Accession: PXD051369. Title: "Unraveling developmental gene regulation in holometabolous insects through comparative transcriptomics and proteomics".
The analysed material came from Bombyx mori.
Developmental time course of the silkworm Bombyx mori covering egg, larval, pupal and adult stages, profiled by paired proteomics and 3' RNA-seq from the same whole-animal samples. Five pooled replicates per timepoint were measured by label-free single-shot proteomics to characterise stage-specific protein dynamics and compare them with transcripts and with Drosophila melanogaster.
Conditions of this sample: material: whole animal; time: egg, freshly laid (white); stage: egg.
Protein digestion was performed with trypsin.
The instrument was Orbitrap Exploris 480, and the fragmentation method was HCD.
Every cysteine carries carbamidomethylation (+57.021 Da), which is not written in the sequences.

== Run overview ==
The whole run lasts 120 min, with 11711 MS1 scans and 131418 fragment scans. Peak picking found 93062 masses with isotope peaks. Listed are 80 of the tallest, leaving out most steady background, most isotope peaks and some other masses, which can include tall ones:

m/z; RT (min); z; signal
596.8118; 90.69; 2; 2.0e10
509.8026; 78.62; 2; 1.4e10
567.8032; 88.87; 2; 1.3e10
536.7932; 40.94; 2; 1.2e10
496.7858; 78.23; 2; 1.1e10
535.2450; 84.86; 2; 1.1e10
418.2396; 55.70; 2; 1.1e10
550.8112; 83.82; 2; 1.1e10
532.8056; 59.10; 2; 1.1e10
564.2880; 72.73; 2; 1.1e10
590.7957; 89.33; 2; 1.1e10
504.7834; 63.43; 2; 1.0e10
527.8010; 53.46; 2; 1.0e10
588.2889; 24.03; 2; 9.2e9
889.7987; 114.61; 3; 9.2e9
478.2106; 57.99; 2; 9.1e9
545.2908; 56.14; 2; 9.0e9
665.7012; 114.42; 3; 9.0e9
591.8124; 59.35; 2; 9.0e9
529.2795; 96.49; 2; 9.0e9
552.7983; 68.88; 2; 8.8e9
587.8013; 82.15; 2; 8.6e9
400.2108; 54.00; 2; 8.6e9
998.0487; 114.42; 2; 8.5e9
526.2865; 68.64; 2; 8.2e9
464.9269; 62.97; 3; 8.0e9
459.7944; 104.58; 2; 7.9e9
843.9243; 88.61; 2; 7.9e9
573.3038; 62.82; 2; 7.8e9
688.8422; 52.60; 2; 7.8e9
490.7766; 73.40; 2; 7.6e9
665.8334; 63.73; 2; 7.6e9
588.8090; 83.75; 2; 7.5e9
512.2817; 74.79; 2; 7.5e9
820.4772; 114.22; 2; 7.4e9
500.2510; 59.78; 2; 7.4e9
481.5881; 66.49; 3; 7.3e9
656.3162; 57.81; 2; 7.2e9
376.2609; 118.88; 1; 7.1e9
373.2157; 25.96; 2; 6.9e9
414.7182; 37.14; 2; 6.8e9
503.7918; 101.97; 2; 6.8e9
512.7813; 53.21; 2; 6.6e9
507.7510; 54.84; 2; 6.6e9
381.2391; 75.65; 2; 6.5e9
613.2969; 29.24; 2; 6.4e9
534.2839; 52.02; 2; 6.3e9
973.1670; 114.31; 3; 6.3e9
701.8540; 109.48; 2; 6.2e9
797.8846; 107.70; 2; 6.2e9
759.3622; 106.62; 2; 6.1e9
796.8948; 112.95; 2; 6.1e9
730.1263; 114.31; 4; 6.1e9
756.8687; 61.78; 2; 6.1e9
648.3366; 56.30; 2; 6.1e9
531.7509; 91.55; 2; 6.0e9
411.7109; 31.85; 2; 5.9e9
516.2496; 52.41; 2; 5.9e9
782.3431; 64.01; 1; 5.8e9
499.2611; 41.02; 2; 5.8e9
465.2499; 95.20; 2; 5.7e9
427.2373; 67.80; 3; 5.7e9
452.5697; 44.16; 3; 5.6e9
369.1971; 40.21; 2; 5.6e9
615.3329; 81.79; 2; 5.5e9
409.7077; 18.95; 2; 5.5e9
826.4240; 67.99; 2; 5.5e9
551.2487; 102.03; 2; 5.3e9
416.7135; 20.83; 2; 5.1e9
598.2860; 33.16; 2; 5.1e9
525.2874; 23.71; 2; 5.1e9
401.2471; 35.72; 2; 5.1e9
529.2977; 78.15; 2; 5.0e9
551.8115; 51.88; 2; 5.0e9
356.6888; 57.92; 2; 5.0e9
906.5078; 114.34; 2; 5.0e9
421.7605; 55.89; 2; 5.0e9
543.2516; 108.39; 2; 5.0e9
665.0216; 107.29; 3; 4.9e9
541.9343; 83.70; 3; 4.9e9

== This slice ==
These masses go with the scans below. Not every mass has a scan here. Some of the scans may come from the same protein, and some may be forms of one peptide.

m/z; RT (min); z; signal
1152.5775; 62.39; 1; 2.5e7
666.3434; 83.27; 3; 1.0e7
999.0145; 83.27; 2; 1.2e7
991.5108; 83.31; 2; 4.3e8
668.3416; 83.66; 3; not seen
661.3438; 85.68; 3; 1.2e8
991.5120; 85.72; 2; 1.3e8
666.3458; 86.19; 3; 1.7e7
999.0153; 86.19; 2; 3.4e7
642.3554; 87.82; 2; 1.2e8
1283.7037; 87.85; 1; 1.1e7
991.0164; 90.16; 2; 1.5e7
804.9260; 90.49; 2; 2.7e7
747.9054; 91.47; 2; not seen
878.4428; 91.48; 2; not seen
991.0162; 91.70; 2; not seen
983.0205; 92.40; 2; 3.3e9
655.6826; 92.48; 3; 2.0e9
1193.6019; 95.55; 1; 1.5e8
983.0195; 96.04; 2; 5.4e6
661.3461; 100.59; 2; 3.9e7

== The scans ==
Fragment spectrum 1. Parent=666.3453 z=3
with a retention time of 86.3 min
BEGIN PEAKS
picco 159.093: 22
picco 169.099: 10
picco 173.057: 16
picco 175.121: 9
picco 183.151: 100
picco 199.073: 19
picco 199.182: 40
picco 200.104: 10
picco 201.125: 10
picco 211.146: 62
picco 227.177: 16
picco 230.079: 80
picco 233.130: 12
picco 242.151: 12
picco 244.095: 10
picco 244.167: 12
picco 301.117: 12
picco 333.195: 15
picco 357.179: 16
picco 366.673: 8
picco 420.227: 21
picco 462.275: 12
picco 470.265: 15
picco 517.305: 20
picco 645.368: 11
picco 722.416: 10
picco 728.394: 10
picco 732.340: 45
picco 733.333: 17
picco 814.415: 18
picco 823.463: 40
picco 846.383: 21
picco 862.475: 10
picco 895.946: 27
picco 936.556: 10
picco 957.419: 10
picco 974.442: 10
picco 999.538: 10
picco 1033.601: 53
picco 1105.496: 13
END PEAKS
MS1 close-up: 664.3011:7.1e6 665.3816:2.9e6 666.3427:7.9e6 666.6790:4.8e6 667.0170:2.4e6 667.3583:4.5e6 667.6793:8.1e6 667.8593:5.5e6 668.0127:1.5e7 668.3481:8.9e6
Peptide call: ILQDIAQQLQNPNNM[+31.9898]PK (40%)
From: Vitellogenin (VG, Q27309), if the peptide is right
Annotated peaks:
  199.182 a2
  227.177 b2
  244.167 y2
  357.179 int LQD
  366.673 y6^2+
  470.265 b4
  732.340 y6
  846.383 y7
  957.419 y8-17
  974.442 y8

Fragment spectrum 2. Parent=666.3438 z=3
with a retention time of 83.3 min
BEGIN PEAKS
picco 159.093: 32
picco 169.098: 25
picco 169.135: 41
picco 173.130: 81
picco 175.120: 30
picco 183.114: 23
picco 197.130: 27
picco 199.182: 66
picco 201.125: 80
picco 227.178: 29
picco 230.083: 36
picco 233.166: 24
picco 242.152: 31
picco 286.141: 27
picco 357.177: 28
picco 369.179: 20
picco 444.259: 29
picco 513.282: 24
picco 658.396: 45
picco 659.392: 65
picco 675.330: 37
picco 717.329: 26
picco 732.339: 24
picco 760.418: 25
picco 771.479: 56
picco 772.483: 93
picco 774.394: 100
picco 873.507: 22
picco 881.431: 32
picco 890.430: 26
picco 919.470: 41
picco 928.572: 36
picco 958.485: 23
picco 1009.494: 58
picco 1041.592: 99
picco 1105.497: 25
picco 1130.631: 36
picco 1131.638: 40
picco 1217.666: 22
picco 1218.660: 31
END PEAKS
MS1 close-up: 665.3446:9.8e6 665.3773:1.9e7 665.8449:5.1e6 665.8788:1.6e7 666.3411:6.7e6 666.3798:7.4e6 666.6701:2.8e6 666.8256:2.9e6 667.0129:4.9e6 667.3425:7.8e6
Peptide call: unidentified

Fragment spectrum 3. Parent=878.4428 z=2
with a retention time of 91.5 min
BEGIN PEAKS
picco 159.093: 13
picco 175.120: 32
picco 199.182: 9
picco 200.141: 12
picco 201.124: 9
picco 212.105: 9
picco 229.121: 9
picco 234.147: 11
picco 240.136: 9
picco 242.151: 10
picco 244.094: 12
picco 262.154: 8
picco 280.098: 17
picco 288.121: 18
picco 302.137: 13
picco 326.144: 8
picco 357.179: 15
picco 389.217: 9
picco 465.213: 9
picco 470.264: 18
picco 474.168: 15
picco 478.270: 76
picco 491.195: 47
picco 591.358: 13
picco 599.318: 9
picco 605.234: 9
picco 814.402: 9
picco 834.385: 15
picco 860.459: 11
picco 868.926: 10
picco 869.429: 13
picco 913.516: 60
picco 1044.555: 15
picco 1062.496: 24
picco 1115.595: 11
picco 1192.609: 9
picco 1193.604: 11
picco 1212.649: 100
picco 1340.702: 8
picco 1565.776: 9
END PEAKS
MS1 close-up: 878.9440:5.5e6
Peptide call: ILQDIAQQLQNPNNM[+15.9949] (75%)
From: Vitellogenin (VG, Q27309), if the peptide is right
Annotated peaks:
  199.182 a2
  280.098 y2
  470.264 b4
  474.168 y4-17
  491.195 y4
  605.234 y5
  869.429 parent-18^2+

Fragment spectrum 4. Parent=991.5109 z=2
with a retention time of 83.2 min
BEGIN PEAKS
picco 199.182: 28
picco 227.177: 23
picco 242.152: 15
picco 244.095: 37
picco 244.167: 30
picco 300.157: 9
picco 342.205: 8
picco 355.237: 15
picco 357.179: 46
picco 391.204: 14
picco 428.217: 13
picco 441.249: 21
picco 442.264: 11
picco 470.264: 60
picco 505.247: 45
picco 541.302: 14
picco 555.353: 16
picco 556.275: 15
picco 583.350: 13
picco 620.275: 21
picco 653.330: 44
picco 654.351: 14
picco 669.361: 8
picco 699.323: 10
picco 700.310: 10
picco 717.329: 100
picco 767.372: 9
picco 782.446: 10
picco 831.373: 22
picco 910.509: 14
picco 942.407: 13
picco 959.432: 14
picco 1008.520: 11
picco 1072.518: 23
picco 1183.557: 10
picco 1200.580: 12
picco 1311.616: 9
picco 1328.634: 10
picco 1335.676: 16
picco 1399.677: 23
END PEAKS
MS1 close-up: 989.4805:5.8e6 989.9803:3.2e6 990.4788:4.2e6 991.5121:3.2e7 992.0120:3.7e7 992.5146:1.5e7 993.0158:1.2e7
Peptide call: ILQDIAQQLQNPN[+0.9840]NM[+15.9949]PK (75%) / ILQDIAQQLQNPNN[+0.9840]M[+15.9949]PK (25%)
The doubt is over which residue is modified.
From: Vitellogenin (VG, Q27309)
Annotated peaks (best match):
  199.182 a2
  227.177 b2
  242.152 int LQ
  244.095 int QD
  244.167 y2
  300.157 int DIA
  355.237 b3
  357.179 int LQD
  391.204 y3
  428.217 int QDIA
  441.249 y4-64
  470.264 b4
  505.247 y4
  555.353 a5
  556.275 y5-64
  583.350 b5
  620.275 y5
  653.330 y6-64
  717.329 y6
  767.372 y7-64
  782.446 b7
  831.373 y7
  910.509 b8
  942.407 y8-17
  959.432 y8
  1008.520 y9-64
  1072.518 y9
  1183.557 y10-17
  1200.580 y10
  1311.616 y11-17
  1328.634 y11
  1335.676 y12-64
  1399.677 y12

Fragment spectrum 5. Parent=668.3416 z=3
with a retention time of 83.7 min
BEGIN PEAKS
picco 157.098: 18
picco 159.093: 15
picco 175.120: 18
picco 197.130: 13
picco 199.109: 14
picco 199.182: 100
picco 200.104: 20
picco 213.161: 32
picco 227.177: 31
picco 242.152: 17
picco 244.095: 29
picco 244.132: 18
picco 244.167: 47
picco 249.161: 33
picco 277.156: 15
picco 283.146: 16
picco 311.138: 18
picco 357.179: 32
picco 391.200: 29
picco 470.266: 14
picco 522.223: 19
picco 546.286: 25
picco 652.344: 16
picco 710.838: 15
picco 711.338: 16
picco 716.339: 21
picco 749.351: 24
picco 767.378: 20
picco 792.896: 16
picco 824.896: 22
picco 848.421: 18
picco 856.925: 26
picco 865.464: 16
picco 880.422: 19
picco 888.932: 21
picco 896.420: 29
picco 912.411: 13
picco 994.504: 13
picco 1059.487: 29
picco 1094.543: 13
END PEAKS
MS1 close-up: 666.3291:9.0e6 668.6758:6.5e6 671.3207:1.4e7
Peptide call: unassigned

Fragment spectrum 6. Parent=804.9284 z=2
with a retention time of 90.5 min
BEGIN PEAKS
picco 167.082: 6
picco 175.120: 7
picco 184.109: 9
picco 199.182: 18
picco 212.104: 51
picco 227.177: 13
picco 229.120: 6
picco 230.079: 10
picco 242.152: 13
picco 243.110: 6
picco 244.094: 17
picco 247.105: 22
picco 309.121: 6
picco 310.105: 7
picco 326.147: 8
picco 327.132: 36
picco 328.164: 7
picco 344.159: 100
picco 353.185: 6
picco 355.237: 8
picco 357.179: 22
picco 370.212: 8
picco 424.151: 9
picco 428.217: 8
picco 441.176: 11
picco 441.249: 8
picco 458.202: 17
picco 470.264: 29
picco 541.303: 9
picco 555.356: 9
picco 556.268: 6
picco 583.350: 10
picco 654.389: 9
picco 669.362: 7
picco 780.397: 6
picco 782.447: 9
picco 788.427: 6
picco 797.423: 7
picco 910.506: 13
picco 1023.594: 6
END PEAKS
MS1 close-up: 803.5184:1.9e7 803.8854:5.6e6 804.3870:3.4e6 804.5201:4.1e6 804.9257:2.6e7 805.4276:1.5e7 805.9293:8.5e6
Peptide call: ILQDIAQQLQNPNN (99%)
From: Vitellogenin (VG, Q27309)
Annotated peaks:
  184.109 int NP-28
  199.182 a2
  212.104 int NP
  227.177 b2
  229.120 int DI
  230.079 y2-17
  242.152 int LQ
  243.110 int QN
  244.094 int QD
  247.105 y2
  326.147 y3-18
  327.132 y3-17
  328.164 int AQQ
  344.159 y3
  355.237 b3
  357.179 int LQD
  370.212 int QQL
  428.217 int QDIA
  441.176 y4-17
  441.249 int IAQQ
  458.202 y4
  470.264 b4
  555.356 a5
  583.350 b5
  654.389 b6
  782.447 b7
  910.506 b8
  1023.594 b9

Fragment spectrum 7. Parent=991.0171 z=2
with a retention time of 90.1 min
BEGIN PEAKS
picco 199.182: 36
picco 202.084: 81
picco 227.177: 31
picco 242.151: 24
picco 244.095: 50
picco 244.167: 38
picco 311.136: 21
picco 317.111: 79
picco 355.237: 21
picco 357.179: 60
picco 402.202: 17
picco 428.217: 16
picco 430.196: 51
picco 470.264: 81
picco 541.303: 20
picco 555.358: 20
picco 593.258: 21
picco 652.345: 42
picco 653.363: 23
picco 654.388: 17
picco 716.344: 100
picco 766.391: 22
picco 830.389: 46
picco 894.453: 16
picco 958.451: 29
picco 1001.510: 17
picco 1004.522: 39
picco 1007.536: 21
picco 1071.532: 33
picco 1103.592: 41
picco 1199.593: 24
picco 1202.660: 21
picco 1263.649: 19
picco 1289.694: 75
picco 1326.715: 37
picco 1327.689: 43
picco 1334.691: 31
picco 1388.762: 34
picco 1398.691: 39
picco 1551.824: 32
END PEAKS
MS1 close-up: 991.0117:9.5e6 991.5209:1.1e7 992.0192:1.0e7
Against scan 6, this peptide measures about 372.18 Da heavier. Recurring here: scan 6's b2, b3, b4 and b6. Shifted by that mass: scan 6's y3 to 716.344 (y6 here), y4 to 830.389 (y7 here).
Peptide call: ILQDIAQQLQNPNNM[+15.9949]PK (70%)
From: Vitellogenin (VG, Q27309), if the peptide is right
Annotated peaks:
  199.182 a2
  227.177 b2
  244.167 y2
  355.237 b3
  357.179 int LQD
  428.217 int QDIA
  470.264 b4
  652.345 y6-64
  654.388 b6
  716.344 y6
  766.391 y7-64
  830.389 y7
  894.453 y8-64
  958.451 y8
  1007.536 y9-64
  1071.532 y9
  1199.593 y10
  1263.649 y11-64
  1334.691 y12-64
  1398.691 y12

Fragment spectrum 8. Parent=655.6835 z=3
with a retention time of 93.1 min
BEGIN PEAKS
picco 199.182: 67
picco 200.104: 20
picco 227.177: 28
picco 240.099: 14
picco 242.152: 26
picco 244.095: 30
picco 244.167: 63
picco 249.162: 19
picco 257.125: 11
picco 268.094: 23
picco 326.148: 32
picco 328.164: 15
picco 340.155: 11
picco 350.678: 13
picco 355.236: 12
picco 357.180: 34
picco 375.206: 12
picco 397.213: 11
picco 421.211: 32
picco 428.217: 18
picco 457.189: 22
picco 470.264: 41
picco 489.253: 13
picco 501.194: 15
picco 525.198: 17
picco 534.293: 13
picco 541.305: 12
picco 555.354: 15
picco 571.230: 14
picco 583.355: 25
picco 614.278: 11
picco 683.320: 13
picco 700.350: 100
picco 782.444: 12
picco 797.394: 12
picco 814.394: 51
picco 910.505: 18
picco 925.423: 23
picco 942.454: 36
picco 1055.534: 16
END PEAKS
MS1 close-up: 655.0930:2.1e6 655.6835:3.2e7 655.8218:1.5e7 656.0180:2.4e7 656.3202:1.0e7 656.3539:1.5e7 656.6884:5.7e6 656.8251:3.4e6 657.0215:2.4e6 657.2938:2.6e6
Compared with scan 6, this peptide measures about 356.19 Da heavier. Recurring here: that scan's b2, b3, b4, b5, b7 and b8. Moved by the same mass: scan 6's y3 to 700.350 (y6 here), y4 to 814.394 (y7 here).
Peptide call: ILQDIAQQLQNPNNMPK (99%)
From: Vitellogenin (VG, Q27309)
Annotated peaks:
  199.182 a2
  200.104 int AQ
  227.177 b2
  242.152 int LQ
  244.095 int QD
  244.167 y2
  257.125 int QQ
  326.148 int NPN
  328.164 int AQQ
  350.678 y6^2+
  355.236 b3
  357.180 int LQD
  375.206 y3
  428.217 int QDIA
  457.189 int PNNM
  470.264 b4
  489.253 y4
  555.354 a5
  583.355 b5
  683.320 y6-17
  700.350 y6
  782.444 b7
  797.394 y14-17^2+
  814.394 y7
  910.505 b8
  925.423 y8-17
  942.454 y8
  1055.534 y9

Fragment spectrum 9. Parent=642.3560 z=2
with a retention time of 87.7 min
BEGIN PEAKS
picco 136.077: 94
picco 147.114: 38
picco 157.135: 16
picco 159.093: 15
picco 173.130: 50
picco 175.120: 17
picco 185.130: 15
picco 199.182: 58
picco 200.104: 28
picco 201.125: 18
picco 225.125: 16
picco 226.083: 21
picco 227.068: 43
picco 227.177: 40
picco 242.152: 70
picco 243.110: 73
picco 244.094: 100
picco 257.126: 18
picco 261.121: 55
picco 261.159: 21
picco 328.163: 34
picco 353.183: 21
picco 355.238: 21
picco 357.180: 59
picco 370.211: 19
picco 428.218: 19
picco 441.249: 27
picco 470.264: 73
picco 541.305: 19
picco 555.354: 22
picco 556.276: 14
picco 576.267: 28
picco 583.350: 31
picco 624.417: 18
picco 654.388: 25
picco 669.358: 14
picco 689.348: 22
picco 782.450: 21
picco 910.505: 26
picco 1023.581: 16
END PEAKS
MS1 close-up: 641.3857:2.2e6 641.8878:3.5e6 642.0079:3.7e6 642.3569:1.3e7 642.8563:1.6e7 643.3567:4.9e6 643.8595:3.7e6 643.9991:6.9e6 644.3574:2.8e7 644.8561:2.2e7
Relative to scan 6, the neutral mass is about 325.14 Da lighter. Shared peaks include scan 6's b2, b3, b4, b5, b6, b7, b8 and b9.
Peptide call: ILQDIAQQLQN (99%)
From: Vitellogenin (VG, Q27309)
Annotated peaks:
  199.182 a2
  227.177 b2
  243.110 y2-18
  244.094 y2-17
  261.121 y2
  328.163 int AQQ
  355.238 b3
  357.180 y3-17
  370.211 int QQL
  428.218 int QDIA
  441.249 int IAQQ
  470.264 b4
  555.354 a5
  583.350 b5
  654.388 b6
  782.450 b7
  910.505 b8
  1023.581 b9

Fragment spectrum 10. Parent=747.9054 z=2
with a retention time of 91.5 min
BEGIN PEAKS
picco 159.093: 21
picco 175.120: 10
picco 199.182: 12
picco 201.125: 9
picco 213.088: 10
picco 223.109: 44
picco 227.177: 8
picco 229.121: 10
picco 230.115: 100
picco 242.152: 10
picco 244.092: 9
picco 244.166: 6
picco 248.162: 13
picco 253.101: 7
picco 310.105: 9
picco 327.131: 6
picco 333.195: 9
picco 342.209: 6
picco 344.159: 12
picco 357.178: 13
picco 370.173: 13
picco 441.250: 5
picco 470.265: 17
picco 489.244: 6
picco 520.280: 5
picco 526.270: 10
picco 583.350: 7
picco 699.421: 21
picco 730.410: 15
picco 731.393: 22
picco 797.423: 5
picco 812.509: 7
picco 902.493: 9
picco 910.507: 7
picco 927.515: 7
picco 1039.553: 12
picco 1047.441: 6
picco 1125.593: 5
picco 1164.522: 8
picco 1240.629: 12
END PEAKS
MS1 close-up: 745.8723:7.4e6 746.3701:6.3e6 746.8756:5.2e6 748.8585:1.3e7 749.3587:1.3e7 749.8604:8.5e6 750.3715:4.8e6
Compared with scan 6, this peptide measures about 114.05 Da lighter. The peaks in common include scan 6's b2, b4, b5 and b8. Shifted by that mass: scan 6's y3 to 230.115 (y2 here), y4 to 344.159 (y3 here).
Peptide call: ILQDIAQQLQNPN (99%)
From: Vitellogenin (VG, Q27309)
Annotated peaks:
  199.182 a2
  213.088 y2-17
  227.177 b2
  230.115 y2
  327.131 y3-17
  344.159 y3
  357.178 int LQD
  441.250 int IAQQ
  470.265 b4
  583.350 b5
  910.507 b8

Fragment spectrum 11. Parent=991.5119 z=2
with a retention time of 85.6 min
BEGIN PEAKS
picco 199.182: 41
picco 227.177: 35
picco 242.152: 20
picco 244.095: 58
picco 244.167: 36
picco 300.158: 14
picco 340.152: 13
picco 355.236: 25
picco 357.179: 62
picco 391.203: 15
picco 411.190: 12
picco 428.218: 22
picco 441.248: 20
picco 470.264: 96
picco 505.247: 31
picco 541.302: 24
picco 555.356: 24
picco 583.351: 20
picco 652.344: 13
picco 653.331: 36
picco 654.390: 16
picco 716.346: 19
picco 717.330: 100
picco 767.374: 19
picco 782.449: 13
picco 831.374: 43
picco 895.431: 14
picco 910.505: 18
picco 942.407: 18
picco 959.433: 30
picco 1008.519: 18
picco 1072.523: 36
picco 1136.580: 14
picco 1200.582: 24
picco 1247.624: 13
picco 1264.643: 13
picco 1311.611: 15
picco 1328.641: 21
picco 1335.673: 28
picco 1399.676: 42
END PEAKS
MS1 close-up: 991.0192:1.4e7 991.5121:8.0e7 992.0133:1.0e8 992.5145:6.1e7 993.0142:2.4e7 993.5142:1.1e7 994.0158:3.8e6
Against scan 8, the neutral mass is about 16.98 Da heavier. The peaks in common include scan 8's b2, b3, b4, b5, b7, b8 and y2. Moved by the same mass: scan 8's y6 to 717.330, y7 to 831.374, y8 to 959.433, y9 to 1072.523.
Peptide call: ILQDIAQQLQNPN[+0.9840]NM[+15.9949]PK (85%) / ILQDIAQQLQNPNN[+0.9840]M[+15.9949]PK (5%) / ILQDIAQQLQN[+0.9840]PNNM[+15.9949]PK (5%)
The doubt is over which residue is modified.
From: Vitellogenin (VG, Q27309)
Annotated peaks (best match):
  199.182 a2
  227.177 b2
  242.152 int LQ
  244.095 int QD
  244.167 y2
  300.158 int DIA
  355.236 b3
  357.179 int LQD
  391.203 y3
  428.218 int QDIA
  441.248 y4-64
  470.264 b4
  505.247 y4
  555.356 a5
  583.351 b5
  653.331 y6-64
  654.390 b6
  717.330 y6
  767.374 y7-64
  782.449 b7
  831.374 y7
  895.431 y8-64
  910.505 b8
  942.407 y8-17
  959.433 y8
  1008.519 y9-64
  1072.523 y9
  1136.580 y10-64
  1200.582 y10
  1264.643 y11-64
  1311.611 y11-17
  1328.641 y11
  1335.673 y12-64
  1399.676 y12

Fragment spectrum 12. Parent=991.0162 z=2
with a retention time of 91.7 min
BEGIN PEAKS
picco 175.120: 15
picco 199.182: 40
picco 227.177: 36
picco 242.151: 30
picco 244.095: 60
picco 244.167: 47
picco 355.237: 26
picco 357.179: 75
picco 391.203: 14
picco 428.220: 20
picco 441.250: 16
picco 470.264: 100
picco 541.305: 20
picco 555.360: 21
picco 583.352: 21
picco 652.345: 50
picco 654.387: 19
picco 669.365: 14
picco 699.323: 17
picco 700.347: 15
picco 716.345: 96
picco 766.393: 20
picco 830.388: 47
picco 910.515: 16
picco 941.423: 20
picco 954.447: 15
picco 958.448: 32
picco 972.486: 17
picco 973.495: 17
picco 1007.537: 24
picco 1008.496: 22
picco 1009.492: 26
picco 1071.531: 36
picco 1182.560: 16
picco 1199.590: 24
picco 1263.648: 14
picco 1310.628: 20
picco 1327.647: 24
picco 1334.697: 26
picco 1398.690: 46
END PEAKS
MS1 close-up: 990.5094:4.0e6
Relative to scan 11, this peptide measures about 0.99 Da lighter. Shared peaks include scan 11's b2, b3, b4, b5, b6, y2 and y3. Moved by the same mass: that scan's y6 to 716.345, y7 to 830.388, y8 to 958.448, y9 to 1071.531, y10 to 1199.590.
Peptide call: ILQDIAQQLQNPNNM[+15.9949]PK (99%)
From: Vitellogenin (VG, Q27309)
Annotated peaks:
  199.182 a2
  227.177 b2
  242.151 int LQ
  244.095 int QD
  244.167 y2
  355.237 b3
  357.179 int LQD
  391.203 y3
  428.220 int QDIA
  441.250 y4-64
  470.264 b4
  583.352 b5
  652.345 y6-64
  654.387 b6
  699.323 y6-17
  716.345 y6
  766.393 y7-64
  830.388 y7
  941.423 y8-17
  958.448 y8
  1007.537 y9-64
  1071.531 y9
  1182.560 y10-17
  1199.590 y10
  1263.648 y11-64
  1310.628 y11-17
  1327.647 y11
  1334.697 y12-64
  1398.690 y12

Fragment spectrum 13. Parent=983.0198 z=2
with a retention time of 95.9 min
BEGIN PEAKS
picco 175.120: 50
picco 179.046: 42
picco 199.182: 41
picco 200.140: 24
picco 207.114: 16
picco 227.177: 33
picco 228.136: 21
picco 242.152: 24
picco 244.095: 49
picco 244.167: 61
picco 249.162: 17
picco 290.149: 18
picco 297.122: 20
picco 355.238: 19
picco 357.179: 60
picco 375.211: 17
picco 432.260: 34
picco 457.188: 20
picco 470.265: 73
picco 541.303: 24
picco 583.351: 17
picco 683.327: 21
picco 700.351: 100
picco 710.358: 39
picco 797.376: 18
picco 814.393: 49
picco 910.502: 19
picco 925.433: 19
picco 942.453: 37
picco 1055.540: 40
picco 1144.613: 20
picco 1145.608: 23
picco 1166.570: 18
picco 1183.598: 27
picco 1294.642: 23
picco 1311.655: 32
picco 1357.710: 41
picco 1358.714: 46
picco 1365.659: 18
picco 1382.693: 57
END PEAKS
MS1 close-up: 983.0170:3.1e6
The same neutral mass as scan 8, at another charge, but 3 min later. Shared peaks include scan 8's b5, b8, y2, y3, y6, y7, y8 and y9.
Peptide call: ILQDIAQQLQNPNNMPK (99%)
From: Vitellogenin (VG, Q27309)
Annotated peaks:
  199.182 a2
  227.177 b2
  242.152 int LQ
  244.095 int QD
  244.167 y2
  355.238 b3
  357.179 int LQD
  375.211 y3
  457.188 int PNNM
  470.265 b4
  583.351 b5
  683.327 y6-17
  700.351 y6
  814.393 y7
  910.502 b8
  925.433 y8-17
  942.453 y8
  1055.540 y9
  1166.570 y10-17
  1183.598 y10
  1294.642 y11-17
  1311.655 y11
  1365.659 y12-17
  1382.693 y12

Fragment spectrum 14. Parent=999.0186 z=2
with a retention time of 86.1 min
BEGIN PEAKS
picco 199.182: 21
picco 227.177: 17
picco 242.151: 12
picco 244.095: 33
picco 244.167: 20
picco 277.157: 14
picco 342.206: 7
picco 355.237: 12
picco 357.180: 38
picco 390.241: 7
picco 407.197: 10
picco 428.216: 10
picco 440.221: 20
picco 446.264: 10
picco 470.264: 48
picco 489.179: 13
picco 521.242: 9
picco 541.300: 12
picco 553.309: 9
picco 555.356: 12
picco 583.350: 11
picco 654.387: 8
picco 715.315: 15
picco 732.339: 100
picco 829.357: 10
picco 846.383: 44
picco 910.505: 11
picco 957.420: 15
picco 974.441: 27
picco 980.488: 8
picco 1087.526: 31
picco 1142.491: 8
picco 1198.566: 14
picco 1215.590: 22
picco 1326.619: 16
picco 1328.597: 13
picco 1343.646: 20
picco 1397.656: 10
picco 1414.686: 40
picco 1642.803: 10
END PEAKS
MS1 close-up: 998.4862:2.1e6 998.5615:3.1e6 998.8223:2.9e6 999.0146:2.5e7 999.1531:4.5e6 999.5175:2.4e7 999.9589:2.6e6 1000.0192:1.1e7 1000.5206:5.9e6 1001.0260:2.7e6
Against scan 8, the neutral mass is about 31.99 Da heavier. The peaks in common include scan 8's b2, b3, b4, b5, b8 and y2. Shifted by that mass: that scan's y3 to 407.197, y4 to 521.242, y6 to 732.339, y7 to 846.383, y8 to 974.441.
Peptide call: ILQDIAQQLQNPNNM[+31.9898]PK (90%)
From: Vitellogenin (VG, Q27309)
Annotated peaks:
  199.182 a2
  227.177 b2
  242.151 int LQ
  244.095 int QD
  244.167 y2
  355.237 b3
  357.180 int LQD
  407.197 y3
  428.216 int QDIA
  470.264 b4
  489.179 int PNNM[+31.9898]
  521.242 y4
  555.356 a5
  583.350 b5
  654.387 b6
  715.315 y6-17
  732.339 y6
  829.357 y7-17
  846.383 y7
  910.505 b8
  957.420 y8-17
  974.441 y8
  1087.526 y9
  1198.566 y10-17
  1215.590 y10
  1326.619 y11-17
  1343.646 y11
  1397.656 y12-17
  1414.686 y12
  1642.803 y14

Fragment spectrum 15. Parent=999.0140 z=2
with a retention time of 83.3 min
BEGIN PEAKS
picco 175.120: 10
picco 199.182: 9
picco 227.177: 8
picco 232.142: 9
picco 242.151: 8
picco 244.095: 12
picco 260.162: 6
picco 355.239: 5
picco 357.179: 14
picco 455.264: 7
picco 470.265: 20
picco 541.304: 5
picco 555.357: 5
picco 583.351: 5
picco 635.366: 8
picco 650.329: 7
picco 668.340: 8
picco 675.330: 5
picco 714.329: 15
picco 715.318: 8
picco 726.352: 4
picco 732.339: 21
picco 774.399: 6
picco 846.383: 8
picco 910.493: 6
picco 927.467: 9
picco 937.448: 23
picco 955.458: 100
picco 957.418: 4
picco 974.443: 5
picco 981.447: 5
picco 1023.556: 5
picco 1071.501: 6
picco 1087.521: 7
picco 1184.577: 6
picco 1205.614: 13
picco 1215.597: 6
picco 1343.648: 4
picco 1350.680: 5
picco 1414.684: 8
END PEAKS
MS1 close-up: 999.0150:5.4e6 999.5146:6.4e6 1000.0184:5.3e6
Relative to scan 12, this peptide measures about 16.00 Da heavier. Recurring here: scan 12's b2, b3, b4 and b5. Shifted by that mass: scan 12's y2 to 260.162, y6 to 732.339, y7 to 846.383, y8 to 974.443, y9 to 1087.521.
Peptide call: ILQDIAQQLQNPNNM[+15.9949]P[+15.9949]K (70%)
From: Vitellogenin (VG, Q27309), if the peptide is right
Annotated peaks:
  199.182 a2
  227.177 b2
  242.151 y2-18
  260.162 y2
  355.239 b3
  357.179 int LQD
  470.265 b4
  555.357 a5
  583.351 b5
  668.340 y6-64
  715.318 y6-17
  732.339 y6
  846.383 y7
  957.418 y8-17
  974.443 y8
  1087.521 y9
  1215.597 y10
  1343.648 y11
  1350.680 y12-64
  1414.684 y12

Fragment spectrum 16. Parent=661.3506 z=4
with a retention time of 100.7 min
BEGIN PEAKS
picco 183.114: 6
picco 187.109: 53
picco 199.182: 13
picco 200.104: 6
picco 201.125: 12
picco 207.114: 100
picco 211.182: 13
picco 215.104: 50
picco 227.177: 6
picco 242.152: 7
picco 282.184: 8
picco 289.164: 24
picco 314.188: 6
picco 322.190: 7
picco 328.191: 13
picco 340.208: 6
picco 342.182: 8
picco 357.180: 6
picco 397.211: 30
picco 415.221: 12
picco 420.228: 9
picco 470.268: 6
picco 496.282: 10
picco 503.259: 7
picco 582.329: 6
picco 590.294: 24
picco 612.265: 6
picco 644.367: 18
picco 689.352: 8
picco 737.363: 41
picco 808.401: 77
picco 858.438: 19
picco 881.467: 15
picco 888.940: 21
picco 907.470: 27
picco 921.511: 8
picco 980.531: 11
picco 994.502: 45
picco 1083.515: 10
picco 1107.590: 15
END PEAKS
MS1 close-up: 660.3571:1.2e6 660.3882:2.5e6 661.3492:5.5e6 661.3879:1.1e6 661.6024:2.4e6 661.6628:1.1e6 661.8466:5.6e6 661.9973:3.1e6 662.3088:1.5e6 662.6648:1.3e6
Compared with scan 8, this peptide measures about 677.34 Da heavier. Recurring here: that scan's b2 and b4. Moved by the same mass, divided by the ion's charge: scan 8's y2 to 921.511 (y8 here), y6^2+ to 689.352 (y12^2+ here).
Peptide call: ILQDIAQQLQNPNNMPKSDFLSK (60%)
From: Vitellogenin (VG, Q27309), if the peptide is right
Annotated peaks:
  199.182 a2
  227.177 b2
  470.268 b4
  689.352 y12^2+
  737.363 y13-18^2+
  858.438 y15-17^2+
  921.511 y8

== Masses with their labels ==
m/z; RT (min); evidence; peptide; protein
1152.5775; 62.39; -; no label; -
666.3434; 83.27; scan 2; no label; -
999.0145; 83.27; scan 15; ILQDIAQQLQNPNNM[+15.9949]P[+15.9949]K (uncertain); VG, if the peptide is right
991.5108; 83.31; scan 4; ILQDIAQQLQNPN[+0.9840]NM[+15.9949]PK (site uncertain); VG
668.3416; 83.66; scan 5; no label; -
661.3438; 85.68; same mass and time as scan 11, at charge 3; ILQDIAQQLQNPN[+0.9840]NM[+15.9949]PK (site uncertain); VG
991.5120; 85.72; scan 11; ILQDIAQQLQNPN[+0.9840]NM[+15.9949]PK (site uncertain); VG
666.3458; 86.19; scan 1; ILQDIAQQLQNPNNM[+31.9898]PK (only a guess); VG, if the peptide is right
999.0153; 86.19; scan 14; ILQDIAQQLQNPNNM[+31.9898]PK; VG
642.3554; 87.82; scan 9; ILQDIAQQLQN; VG
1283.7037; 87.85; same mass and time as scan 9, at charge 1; ILQDIAQQLQN; VG
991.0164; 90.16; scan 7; ILQDIAQQLQNPNNM[+15.9949]PK (uncertain); VG, if the peptide is right
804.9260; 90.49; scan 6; ILQDIAQQLQNPNN; VG
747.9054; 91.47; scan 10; ILQDIAQQLQNPN; VG
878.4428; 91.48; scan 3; ILQDIAQQLQNPNNM[+15.9949] (uncertain); VG, if the peptide is right
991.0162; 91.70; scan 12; ILQDIAQQLQNPNNM[+15.9949]PK; VG
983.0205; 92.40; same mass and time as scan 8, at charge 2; ILQDIAQQLQNPNNMPK; VG
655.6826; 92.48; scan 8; ILQDIAQQLQNPNNMPK; VG
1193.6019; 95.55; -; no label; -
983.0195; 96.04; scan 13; ILQDIAQQLQNPNNMPK; VG
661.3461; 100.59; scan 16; ILQDIAQQLQNPNNMPKSDFLSK (uncertain); VG, if the peptide is right

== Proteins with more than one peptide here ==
- Scans 4, 6, 8, 9, 10, 11, 12, 13 and 14: 4 peptides of Vitellogenin (VG, Q27309). These scans cover residues 438-454 of its 1782 residues. Scans 1, 3, 7, 15 and 16 may belong here too.